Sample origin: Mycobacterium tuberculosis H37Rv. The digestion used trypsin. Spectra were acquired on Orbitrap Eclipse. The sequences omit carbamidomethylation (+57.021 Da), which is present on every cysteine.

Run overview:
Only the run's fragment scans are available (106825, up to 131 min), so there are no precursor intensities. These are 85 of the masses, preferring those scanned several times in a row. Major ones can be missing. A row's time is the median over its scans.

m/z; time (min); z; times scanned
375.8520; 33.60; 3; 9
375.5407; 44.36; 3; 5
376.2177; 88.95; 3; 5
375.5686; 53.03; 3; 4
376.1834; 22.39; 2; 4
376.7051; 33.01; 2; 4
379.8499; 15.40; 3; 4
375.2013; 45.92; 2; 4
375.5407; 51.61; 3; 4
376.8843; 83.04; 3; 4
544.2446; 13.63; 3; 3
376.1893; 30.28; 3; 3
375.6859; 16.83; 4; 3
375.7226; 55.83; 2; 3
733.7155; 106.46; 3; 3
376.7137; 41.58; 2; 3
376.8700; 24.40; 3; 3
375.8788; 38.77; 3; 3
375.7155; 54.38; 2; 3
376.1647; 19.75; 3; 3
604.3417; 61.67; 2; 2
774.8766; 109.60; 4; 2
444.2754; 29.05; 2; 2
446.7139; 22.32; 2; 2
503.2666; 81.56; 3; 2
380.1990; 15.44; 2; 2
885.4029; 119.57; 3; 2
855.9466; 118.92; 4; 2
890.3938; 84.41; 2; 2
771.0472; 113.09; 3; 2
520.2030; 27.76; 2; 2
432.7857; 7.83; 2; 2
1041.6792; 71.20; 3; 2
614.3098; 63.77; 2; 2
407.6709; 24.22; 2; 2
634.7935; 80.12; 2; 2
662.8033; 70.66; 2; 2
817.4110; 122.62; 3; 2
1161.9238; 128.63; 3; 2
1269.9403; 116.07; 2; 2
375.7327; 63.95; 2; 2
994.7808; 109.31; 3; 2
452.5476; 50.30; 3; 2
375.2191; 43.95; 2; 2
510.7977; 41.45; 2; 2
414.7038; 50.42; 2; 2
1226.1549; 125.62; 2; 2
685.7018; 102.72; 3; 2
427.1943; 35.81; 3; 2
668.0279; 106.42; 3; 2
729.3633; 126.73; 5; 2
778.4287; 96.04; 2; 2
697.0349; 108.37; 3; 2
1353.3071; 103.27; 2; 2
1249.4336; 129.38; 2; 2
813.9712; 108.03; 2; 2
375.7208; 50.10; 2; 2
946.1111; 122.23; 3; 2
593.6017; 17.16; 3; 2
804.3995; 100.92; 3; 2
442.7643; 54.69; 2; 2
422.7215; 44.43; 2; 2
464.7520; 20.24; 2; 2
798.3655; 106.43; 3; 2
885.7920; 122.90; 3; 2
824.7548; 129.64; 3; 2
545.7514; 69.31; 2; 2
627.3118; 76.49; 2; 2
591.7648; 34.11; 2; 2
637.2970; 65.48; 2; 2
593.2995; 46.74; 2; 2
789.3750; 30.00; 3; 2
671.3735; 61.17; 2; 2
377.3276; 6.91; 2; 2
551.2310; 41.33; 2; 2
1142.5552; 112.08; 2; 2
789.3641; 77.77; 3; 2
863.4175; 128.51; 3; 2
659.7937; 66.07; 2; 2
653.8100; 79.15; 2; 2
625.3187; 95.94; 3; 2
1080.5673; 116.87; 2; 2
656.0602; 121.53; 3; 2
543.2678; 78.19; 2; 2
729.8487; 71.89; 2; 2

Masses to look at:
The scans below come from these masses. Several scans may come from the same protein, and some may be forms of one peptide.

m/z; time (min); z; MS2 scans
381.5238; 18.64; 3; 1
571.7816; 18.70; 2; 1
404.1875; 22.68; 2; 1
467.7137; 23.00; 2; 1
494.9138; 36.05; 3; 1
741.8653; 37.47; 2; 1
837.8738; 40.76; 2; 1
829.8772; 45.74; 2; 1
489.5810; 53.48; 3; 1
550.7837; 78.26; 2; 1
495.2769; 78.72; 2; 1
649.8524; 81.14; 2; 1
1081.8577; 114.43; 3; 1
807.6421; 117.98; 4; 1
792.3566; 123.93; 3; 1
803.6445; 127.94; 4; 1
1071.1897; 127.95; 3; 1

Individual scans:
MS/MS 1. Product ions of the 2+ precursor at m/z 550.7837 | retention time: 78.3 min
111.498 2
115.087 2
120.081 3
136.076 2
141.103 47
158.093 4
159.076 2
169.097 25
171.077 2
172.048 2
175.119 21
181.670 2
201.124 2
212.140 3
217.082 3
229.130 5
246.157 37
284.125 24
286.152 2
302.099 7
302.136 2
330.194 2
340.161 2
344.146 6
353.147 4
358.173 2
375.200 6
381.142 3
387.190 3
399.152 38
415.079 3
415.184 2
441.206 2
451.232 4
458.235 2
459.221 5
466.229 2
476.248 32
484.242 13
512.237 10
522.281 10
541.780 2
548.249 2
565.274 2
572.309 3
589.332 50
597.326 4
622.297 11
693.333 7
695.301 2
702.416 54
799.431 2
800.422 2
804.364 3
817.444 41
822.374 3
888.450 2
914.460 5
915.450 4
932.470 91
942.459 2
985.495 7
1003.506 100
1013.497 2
Identified fragments: a2 = 141.10; y1-NH3 = 158.09; b2 = 169.10; y1 = 175.12; y2-NH3 = 229.13; y2 = 246.16; b3 = 284.13; ADD internal = 302.10; TEA internal = 302.14; DDL internal = 344.15; y3-NH3 = 358.17; y3 = 375.20; b4-H2O = 381.14; b4 = 399.15; ADDL internal = 415.18; y4-H2O = 458.24; y4-NH3 = 459.22; y4 = 476.25; a5 = 484.24; b5 = 512.24; precursor-H2O^2 = 541.78; y5-NH3 = 572.31; y5 = 589.33; y6 = 702.42; y7-H2O = 799.43; y7-NH3 = 800.42; y7 = 817.44; y8-H2O = 914.46; y8-NH3 = 915.45; y8 = 932.47; y9-H2O = 985.50; y9 = 1003.51
Best match: PADDLLTEAR [0.99]

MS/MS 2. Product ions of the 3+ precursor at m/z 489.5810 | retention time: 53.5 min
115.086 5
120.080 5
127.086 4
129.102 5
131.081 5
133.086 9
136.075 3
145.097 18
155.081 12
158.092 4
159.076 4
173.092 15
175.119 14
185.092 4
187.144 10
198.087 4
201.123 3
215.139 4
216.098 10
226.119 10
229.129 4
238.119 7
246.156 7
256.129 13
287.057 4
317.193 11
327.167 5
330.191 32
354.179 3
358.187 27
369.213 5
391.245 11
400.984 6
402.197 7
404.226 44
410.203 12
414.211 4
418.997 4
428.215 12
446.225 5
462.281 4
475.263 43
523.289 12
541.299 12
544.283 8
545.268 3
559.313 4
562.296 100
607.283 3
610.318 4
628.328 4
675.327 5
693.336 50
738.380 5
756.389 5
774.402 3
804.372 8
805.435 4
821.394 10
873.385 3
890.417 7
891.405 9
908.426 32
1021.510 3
Identified fragments: SA-CO internal = 131.08; a2 = 145.10; b2-H2O = 155.08; y1-NH3 = 158.09; SA internal = 159.08; b2 = 173.09; y1 = 175.12; TI-CO internal = 187.14; SQ-H2O internal = 198.09; IS internal = 201.12; TI internal = 215.14; SQ internal = 216.10; b3-H2O = 226.12; y2-NH3 = 229.13; y2 = 246.16; y3 = 317.19; b4-H2O = 327.17; y8-H2O^2 = 402.20; y4 = 404.23; b5-H2O = 428.22; b5 = 446.23; y5 = 475.26; b6-H2O = 541.30; y6-H2O = 544.28; y6-NH3 = 545.27; b6 = 559.31; y6 = 562.30; b7-H2O = 628.33; y7-H2O = 675.33; y7 = 693.34; b8-H2O = 756.39; b8 = 774.40; y8-NH3 = 804.37; y8 = 821.39; y9-H2O = 890.42; y9-NH3 = 891.41; y9 = 908.43; y10 = 1021.51
Best match: ATATTISQMSASAAR [0.99]

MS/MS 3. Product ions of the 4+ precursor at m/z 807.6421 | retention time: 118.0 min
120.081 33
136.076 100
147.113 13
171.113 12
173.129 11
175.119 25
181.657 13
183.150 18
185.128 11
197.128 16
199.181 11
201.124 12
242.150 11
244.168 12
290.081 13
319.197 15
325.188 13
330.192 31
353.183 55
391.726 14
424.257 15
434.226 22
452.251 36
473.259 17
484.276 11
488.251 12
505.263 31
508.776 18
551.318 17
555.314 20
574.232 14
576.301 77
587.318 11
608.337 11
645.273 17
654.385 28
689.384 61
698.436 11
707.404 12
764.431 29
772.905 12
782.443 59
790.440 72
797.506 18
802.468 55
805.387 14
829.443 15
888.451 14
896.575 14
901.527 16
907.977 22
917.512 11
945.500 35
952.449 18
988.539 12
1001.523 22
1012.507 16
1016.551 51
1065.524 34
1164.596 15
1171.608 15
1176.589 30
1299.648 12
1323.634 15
Identified fragments: Imm-Y = 136.08; y1 = 147.11; a2 = 171.11; IA internal = 185.13; y2-NH3 = 201.12; AAV internal = 242.15; CE internal = 290.08; y3 = 319.20; y4 = 434.23; b5 = 484.28; y5 = 505.26; y10^2 = 508.78; b6 = 555.31; y6 = 576.30; b7 = 654.39; y7 = 689.38; b8-H2O = 707.40; b9-H2O = 764.43; b9 = 782.44; y8 = 802.47; y9 = 901.53; a10 = 917.51; b10 = 945.50; b11 = 1016.55; y11 = 1176.59; y12 = 1323.63
Best match: TPTIAAVAGYALGGGCELAMM(ox)CDVLIAADTAK [0.85]; alternatively TPTIAAVAGYALGGGCELAM(ox)MCDVLIAADTAK [0.15]

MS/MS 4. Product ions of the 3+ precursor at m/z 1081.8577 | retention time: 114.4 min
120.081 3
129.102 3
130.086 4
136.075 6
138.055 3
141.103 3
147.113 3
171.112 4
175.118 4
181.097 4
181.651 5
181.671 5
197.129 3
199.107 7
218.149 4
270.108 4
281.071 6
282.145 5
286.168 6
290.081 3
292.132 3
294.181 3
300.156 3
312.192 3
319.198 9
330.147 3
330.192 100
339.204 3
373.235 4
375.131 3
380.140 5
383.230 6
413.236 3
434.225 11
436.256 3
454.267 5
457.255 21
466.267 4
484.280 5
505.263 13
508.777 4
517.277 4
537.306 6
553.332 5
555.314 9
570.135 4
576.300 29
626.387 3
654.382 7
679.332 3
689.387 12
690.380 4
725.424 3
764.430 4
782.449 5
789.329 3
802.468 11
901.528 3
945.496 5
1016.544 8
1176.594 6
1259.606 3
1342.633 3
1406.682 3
Compared with scan 3, this peptide measures about 16.01 Da heavier. The peaks in common include scan 3's y3, y4, y5, y6, y7, y8, y9 and y11.
Identified fragments: y1-H2O = 129.10; y1-NH3 = 130.09; Imm-Y = 136.08; y1 = 147.11; a2 = 171.11; b2-H2O = 181.10; b2 = 199.11; y2 = 218.15; b3-H2O = 282.15; CE internal = 290.08; AGY internal = 292.13; PTI-H2O internal = 294.18; b3 = 300.16; PTI internal = 312.19; y3 = 319.20; CDV internal = 375.13; PTIA internal = 383.23; b4 = 413.24; y4 = 434.23; PTIAA internal = 454.27; b5-H2O = 466.27; b5 = 484.28; y5 = 505.26; b6-H2O = 537.31; PTIAAV internal = 553.33; b6 = 555.31; M(ox)M(ox)CD internal = 570.14; y6 = 576.30; a7 = 626.39; b7 = 654.38; y7 = 689.39; b8 = 725.42; b9-H2O = 764.43; b9 = 782.45; y8 = 802.47; y9 = 901.53; b10 = 945.50; b11 = 1016.54; y11 = 1176.59
Best match: TPTIAAVAGYALGGGCELAM(ox)M(ox)CDVLIAADTAK [0.99]

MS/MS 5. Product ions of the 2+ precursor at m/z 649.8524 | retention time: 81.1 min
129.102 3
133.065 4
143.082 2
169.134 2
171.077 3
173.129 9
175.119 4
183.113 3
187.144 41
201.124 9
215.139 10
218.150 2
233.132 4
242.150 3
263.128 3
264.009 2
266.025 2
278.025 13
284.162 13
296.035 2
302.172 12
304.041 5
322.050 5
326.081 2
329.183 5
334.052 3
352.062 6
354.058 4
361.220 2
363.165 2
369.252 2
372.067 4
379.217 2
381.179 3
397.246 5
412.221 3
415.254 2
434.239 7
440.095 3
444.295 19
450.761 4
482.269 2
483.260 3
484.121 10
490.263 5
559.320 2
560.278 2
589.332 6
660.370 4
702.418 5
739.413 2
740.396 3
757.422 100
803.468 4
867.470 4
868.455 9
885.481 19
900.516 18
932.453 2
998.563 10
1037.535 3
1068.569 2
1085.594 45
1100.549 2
Against scan 1, this peptide measures about 198.14 Da heavier. Recurring here: that scan's y1, y5, y6 and y8. Moved by the same mass: scan 1's b3 to 482.27 (b5 here).
Identified fragments: y1 = 175.12; b5 = 482.27; y5 = 589.33; y6 = 702.42; y8 = 932.45; y10 = 1100.55
Best match: VVPADDLLTEAR [0.90]
Looks chimeric with: TISLQPTDGLVR, 2+, precursor 650.37. Ions: b2 = 215.14; b3 = 302.17; b4 = 415.25; y4 = 444.30; y5 = 559.32; y6 = 660.37; y7 = 757.42; y8 = 885.48; y9 = 998.56; y10 = 1085.59

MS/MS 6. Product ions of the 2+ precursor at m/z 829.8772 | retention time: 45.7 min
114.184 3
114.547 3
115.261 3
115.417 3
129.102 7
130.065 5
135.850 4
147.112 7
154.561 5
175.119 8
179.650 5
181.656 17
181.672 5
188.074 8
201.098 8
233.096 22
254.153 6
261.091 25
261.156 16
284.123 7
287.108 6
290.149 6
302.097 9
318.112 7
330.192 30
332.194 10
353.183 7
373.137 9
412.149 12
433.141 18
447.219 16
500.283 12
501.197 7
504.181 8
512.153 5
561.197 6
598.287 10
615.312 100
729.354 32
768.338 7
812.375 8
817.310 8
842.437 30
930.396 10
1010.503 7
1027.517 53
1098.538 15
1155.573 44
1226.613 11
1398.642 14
Identified fragments: y1-H2O = 129.10; y1 = 147.11; a2 = 233.10; b2 = 261.09; y2 = 261.16; PAD internal = 284.12; EGD internal = 302.10; b3 = 318.11; y3 = 332.19; EGDA internal = 373.14; b4 = 433.14; y4 = 447.22; b5 = 504.18; b6 = 561.20; y6-NH3 = 598.29; y6 = 615.31; y7 = 729.35; b9 = 817.31; y8 = 842.44; b10 = 930.40; y10-NH3 = 1010.50; y10 = 1027.52; y12 = 1155.57; y13 = 1226.61
Best match: MEGDAGAGQLNPADANK [0.99]

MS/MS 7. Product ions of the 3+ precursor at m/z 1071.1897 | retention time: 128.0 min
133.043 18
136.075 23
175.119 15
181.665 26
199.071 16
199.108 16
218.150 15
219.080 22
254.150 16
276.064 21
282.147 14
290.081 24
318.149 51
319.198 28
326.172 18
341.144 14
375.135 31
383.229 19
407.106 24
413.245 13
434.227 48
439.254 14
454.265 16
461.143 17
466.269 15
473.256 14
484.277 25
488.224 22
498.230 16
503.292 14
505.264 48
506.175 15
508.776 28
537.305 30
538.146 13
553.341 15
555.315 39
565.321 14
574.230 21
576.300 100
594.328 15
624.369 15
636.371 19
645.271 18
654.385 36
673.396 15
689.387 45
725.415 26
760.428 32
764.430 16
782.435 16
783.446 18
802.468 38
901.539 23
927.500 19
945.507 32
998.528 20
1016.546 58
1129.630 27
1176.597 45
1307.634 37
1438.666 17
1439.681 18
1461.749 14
Compared with scan 3, this peptide measures about 15.99 Da lighter. The peaks in common include that scan's y3, y4, y5, y6, y7, y8, y9 and y11. Moved by the same mass: that scan's y12 to 1307.63.
Identified fragments: Imm-C(cam) = 133.04; Imm-Y = 136.08; b2 = 199.11; y2 = 218.15; CD internal = 276.06; b3-H2O = 282.15; CE internal = 290.08; y3 = 319.20; CDV internal = 375.14; PTIA internal = 383.23; MCD internal = 407.11; b4 = 413.25; y4 = 434.23; PTIAA internal = 454.27; b5-H2O = 466.27; b5 = 484.28; y5 = 505.26; MCDV internal = 506.18; b6-H2O = 537.31; MMCD internal = 538.15; b6 = 555.32; y6 = 576.30; b7-H2O = 636.37; b7 = 654.39; y7 = 689.39; b8 = 725.42; b9-H2O = 764.43; b9 = 782.44; y8 = 802.47; y9 = 901.54; b10-H2O = 927.50; b10 = 945.51; b11-H2O = 998.53; b11 = 1016.55; b12 = 1129.63; y11 = 1176.60; y12 = 1307.63; y13 = 1438.67; y13 iso1 = 1439.68
Best match: TPTIAAVAGYALGGGCELAMMCDVLIAADTAK [0.99]

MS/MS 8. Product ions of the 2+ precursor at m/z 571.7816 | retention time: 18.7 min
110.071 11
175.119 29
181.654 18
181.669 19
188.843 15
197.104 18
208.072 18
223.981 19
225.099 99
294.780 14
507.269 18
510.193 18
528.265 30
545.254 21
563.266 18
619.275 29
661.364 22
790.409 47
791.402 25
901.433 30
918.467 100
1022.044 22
Identified fragments: Imm-H = 110.07; y1 = 175.12; a2 = 197.10; b2 = 225.10; y9^2 = 528.27; precursor-NH3^2 = 563.27; y6 = 661.36; y7 = 790.41; y8-NH3 = 901.43; y8 = 918.47
Best match: SHQESQSIAR [0.99]

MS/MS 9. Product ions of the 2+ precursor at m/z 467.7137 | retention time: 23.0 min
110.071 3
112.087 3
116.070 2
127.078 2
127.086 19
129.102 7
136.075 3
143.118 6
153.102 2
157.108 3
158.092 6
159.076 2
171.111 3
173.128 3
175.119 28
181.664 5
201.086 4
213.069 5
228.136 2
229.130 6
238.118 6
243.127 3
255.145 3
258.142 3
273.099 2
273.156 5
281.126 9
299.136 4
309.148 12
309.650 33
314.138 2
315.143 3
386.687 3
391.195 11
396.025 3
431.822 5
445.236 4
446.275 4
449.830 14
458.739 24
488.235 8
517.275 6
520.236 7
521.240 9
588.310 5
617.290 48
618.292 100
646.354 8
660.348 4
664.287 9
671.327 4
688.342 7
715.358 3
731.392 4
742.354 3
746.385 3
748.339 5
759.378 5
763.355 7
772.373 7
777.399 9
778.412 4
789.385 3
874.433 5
Identified fragments: -
Best match: unknown

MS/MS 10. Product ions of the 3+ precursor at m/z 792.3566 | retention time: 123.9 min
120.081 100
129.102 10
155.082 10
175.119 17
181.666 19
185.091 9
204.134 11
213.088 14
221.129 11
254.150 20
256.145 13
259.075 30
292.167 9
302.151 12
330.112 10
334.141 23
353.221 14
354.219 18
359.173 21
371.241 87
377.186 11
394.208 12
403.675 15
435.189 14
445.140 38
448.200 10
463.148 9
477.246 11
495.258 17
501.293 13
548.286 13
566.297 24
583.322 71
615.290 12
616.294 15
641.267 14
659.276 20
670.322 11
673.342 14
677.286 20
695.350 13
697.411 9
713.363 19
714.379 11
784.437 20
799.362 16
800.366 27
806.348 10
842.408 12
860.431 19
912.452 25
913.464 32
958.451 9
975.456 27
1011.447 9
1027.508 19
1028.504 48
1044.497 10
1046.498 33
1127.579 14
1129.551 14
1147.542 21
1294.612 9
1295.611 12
Identified fragments: Imm-F = 120.08; y1-H2O = 129.10; y2 = 204.13; b2-CH4SO = 213.09; b2-H2O = 259.08; b3-H2O = 330.11; FAD internal = 334.14; y3-NH3 = 377.19; y3 = 394.21; TFAD internal = 435.19; b4-H2O = 445.14; b4 = 463.15; y4-H2O = 477.25; y4 = 495.26; y5-H2O = 548.29; y5 = 566.30; b6-H2O = 659.28; b6 = 677.29; y6-H2O = 695.35; y6 = 713.36; b7-H2O = 806.35; y7-H2O = 842.41; y7 = 860.43; y8 = 975.46; y9 = 1046.50; y10-H2O = 1129.55; y10 = 1147.54; y11 = 1294.61; y11 iso1 = 1295.61
Best match: EM(ox)ADLTFADAFTADFFATW(kyn)GK [0.90]

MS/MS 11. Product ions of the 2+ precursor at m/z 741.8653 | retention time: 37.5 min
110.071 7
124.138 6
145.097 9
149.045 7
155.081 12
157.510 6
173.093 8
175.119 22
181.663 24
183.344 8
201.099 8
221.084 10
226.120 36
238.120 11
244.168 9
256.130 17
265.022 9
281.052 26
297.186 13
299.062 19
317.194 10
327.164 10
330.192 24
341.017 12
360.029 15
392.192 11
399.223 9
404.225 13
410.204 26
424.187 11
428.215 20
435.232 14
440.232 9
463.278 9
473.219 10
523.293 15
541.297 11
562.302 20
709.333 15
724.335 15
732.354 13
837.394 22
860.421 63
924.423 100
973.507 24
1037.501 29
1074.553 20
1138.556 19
Against scan 2, the neutral mass is about 15.99 Da heavier. Shared peaks include scan 2's b2, y1, y3, y4 and y6. Shifted by that mass: that scan's y7 to 709.33, y8 to 837.39, y9 to 924.42, y10 to 1037.50.
Identified fragments: a2 = 145.10; b2-H2O = 155.08; b2 = 173.09; y1 = 175.12; b3-H2O = 226.12; y3 = 317.19; b4-H2O = 327.16; y4 = 404.23; b5-H2O = 428.22; b6-H2O = 541.30; y6 = 562.30; y7 = 709.33; y8 = 837.39; y9-CH4SO = 860.42; y9 = 924.42; y10-CH4SO = 973.51; y10 = 1037.50; y11-CH4SO = 1074.55; y11 = 1138.56
Best match: ATATTISQM(ox)SASAAR [0.99]

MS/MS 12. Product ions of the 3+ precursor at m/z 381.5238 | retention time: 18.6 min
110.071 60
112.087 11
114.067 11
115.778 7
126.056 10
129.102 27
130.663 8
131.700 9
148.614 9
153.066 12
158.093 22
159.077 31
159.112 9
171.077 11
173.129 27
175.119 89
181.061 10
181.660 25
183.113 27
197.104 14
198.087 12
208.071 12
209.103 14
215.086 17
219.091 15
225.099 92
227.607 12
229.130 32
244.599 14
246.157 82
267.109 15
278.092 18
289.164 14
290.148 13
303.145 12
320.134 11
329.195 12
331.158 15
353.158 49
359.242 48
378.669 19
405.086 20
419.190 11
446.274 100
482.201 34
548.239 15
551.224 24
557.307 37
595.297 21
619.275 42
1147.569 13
Identified fragments: Imm-H = 110.07; Imm-R-NH3 = 112.09; y1-NH3 = 158.09; y1 = 175.12; a2 = 197.10; b2 = 225.10; y2-NH3 = 229.13; y2 = 246.16; b3 = 353.16; y3 = 359.24; y4 = 446.27; b4 = 482.20; b5-H2O = 551.22; y5-NH3 = 557.31
Best match: SHQESQSIAR [0.99]

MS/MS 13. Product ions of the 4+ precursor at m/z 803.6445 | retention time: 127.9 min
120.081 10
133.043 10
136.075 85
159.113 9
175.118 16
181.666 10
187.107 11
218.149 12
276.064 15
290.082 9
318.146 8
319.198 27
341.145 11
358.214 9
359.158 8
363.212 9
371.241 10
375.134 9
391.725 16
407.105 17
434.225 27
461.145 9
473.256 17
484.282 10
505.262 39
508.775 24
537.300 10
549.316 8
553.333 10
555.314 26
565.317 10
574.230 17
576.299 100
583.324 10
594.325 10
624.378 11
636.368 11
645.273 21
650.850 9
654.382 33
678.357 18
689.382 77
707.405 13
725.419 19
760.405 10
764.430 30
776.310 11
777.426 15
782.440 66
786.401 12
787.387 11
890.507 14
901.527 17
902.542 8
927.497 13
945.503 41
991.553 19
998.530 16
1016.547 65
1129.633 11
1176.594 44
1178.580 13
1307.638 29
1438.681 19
Same neutral mass as scan 7, in a different charge state and at about the same time. Recurring here: scan 7's y4, y5, y6, y7, y9, y11, y12 and y13.
Identified fragments: Imm-C(cam) = 133.04; Imm-Y = 136.08; y2 = 218.15; CD internal = 276.06; CE internal = 290.08; y3 = 319.20; AADT internal = 359.16; CDV internal = 375.13; MCD internal = 407.11; y4 = 434.23; y5 = 505.26; b6-H2O = 537.30; PTIAAV internal = 553.33; b6 = 555.31; y6 = 576.30; b7-H2O = 636.37; b7 = 654.38; y7 = 689.38; b8-H2O = 707.41; b8 = 725.42; b9-H2O = 764.43; b9 = 782.44; y9 = 901.53; b10-H2O = 927.50; b10 = 945.50; b11-H2O = 998.53; b11 = 1016.55; b12 = 1129.63; y11 = 1176.59; y12 = 1307.64; y13 = 1438.68
Best match: TPTIAAVAGYALGGGCELAMMCDVLIAADTAK [0.98]

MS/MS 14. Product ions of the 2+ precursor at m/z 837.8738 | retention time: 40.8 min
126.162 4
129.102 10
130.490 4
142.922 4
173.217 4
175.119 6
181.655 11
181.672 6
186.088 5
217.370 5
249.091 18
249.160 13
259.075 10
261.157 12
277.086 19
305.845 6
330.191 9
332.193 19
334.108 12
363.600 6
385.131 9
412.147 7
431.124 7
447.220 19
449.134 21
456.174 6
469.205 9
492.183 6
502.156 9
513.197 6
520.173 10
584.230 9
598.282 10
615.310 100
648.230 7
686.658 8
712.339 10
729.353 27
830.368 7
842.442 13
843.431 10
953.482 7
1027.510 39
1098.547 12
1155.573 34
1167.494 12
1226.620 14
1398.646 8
Relative to scan 6, the neutral mass is about 15.99 Da heavier. Shared peaks include scan 6's y3, y4, y6, y7, y8, y10, y12 and y13. Shifted by that mass: that scan's b2 to 277.09, b3 to 334.11, b4 to 449.13, b5 to 520.17.
Identified fragments: y1-H2O = 129.10; GQ internal = 186.09; a2 = 249.09; b2-H2O = 259.08; y2 = 261.16; b2 = 277.09; y3 = 332.19; b3 = 334.11; b4-H2O = 431.12; y4 = 447.22; b4 = 449.13; b5-CH4SO = 456.17; PADAN internal = 469.21; b5-H2O = 502.16; b6-CH4SO = 513.20; b5 = 520.17; b7-CH4SO = 584.23; y6-NH3 = 598.28; y6 = 615.31; b7 = 648.23; y7 = 729.35; y8 = 842.44; y10 = 1027.51; y11 = 1098.55; y12 = 1155.57; y13 = 1226.62
Best match: M(ox)EGDAGAGQLNPADANK [0.99]

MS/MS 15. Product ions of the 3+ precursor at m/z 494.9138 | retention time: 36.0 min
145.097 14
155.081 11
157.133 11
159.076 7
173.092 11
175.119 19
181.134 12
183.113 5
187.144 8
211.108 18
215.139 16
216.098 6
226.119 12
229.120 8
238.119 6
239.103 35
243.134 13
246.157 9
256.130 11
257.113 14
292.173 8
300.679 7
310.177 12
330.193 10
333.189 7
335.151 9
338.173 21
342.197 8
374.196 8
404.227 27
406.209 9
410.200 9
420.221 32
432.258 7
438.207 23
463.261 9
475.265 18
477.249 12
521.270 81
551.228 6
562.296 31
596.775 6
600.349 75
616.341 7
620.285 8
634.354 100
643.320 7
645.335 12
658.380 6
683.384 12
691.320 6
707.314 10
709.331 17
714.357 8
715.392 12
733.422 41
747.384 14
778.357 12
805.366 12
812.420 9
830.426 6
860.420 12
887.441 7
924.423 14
Same neutral mass as scan 11, at another charge. Recurring here: that scan's b2, y1, y4, y6, y7 and y9.
Identified fragments: a2 = 145.10; b2-H2O = 155.08; b2 = 173.09; y1 = 175.12; b3-H2O = 226.12; y2 = 246.16; y4 = 404.23; y5 = 475.27; y6 = 562.30; y7-CH4SO = 645.34; y7-H2O = 691.32; y7 = 709.33; y9-CH4SO = 860.42; y9 = 924.42
Best match: ATATTISQM(ox)SASAAR [0.99]

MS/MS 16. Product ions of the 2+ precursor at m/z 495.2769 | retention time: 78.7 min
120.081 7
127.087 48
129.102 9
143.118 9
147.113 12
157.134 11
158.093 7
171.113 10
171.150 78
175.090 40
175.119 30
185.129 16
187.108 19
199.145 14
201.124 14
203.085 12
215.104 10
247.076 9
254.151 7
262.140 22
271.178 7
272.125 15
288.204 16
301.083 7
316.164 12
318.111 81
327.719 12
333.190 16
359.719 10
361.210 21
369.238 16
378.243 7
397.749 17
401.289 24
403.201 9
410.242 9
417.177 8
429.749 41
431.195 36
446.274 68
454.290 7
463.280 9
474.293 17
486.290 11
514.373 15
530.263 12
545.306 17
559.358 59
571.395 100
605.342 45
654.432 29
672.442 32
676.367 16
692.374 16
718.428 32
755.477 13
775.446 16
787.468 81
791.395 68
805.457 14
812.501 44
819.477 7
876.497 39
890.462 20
Identified fragments: y1-NH3 = 158.09; a2 = 175.09; y1 = 175.12; b2 = 203.09; y5-H2O^2 = 271.18; y3-NH3 = 316.16; b3 = 318.11; y6-H2O^2 = 327.72; y3 = 333.19; a4 = 403.20; b4 = 431.20; y4 = 446.27; y5 = 559.36; y6-H2O = 654.43; y6 = 672.44; y7 = 787.47
Best match: AMDLILTGR [0.99]

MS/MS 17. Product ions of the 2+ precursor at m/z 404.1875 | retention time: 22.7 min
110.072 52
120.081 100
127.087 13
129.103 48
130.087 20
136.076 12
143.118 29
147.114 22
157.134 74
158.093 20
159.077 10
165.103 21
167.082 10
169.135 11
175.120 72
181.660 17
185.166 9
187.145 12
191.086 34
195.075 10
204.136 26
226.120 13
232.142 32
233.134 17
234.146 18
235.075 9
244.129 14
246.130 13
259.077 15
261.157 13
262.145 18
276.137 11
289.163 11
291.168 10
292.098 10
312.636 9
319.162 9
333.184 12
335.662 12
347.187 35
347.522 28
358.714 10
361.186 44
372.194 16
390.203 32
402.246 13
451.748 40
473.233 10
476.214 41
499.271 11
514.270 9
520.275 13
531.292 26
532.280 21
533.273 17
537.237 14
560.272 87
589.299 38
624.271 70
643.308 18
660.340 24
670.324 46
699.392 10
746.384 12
Identified fragments: y1-NH3 = 158.09; y1 = 175.12; a2 = 191.09; y2 = 232.14; y3 = 361.19; precursor-CH4SO^2 = 372.19; y4 = 476.21; y5 = 589.30; y6-NH3 = 643.31; y6 = 660.34
Best match: M(ox)ALDEGR [0.99]

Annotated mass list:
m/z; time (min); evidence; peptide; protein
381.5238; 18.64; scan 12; SHQESQSIAR; Membrane protein (A0A0E8UHZ5)
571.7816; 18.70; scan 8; SHQESQSIAR; Membrane protein (A0A0E8UHZ5)
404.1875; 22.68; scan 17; M(ox)ALDEGR; Membrane protein (A0A0E8UHZ5)
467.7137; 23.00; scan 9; unassigned; -
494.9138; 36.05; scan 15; ATATTISQM(ox)SASAAR; echA8
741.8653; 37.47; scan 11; ATATTISQM(ox)SASAAR; echA8
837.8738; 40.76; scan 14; M(ox)EGDAGAGQLNPADANK; Membrane protein (A0A0E8UHZ5)
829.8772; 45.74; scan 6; MEGDAGAGQLNPADANK; Membrane protein (A0A0E8UHZ5)
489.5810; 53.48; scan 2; ATATTISQMSASAAR; echA8
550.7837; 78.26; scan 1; PADDLLTEAR; echA8
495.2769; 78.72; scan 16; AMDLILTGR; echA8
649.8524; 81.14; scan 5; VVPADDLLTEAR; echA8
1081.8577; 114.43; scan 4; TPTIAAVAGYALGGGCELAM(ox)M(ox)CDVLIAADTAK; echA8
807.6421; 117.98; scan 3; TPTIAAVAGYALGGGCELAMM(ox)CDVLIAADTAK (site uncertain); echA8
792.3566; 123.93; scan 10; EM(ox)ADLTFADAFTADFFATW(kyn)GK; echA8
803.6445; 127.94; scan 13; TPTIAAVAGYALGGGCELAMMCDVLIAADTAK; echA8
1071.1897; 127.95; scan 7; TPTIAAVAGYALGGGCELAMMCDVLIAADTAK; echA8

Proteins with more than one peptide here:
- Scans 1, 2, 3, 4, 5, 7, 10, 11, 13, 15 and 16: 6 peptides of Probable enoyl-CoA hydratase EchA8 (echA8, P9WNN9). These scans cover residues 69-89, 95-126, 155-163 and 179-205 of its 257 residues.
- Scans 6, 8, 12, 14 and 17: 3 peptides of Membrane protein (A4S10_00191, A0A0E8UHZ5). These scans cover residues 1-17, 102-111 and 218-224 of its 235 residues.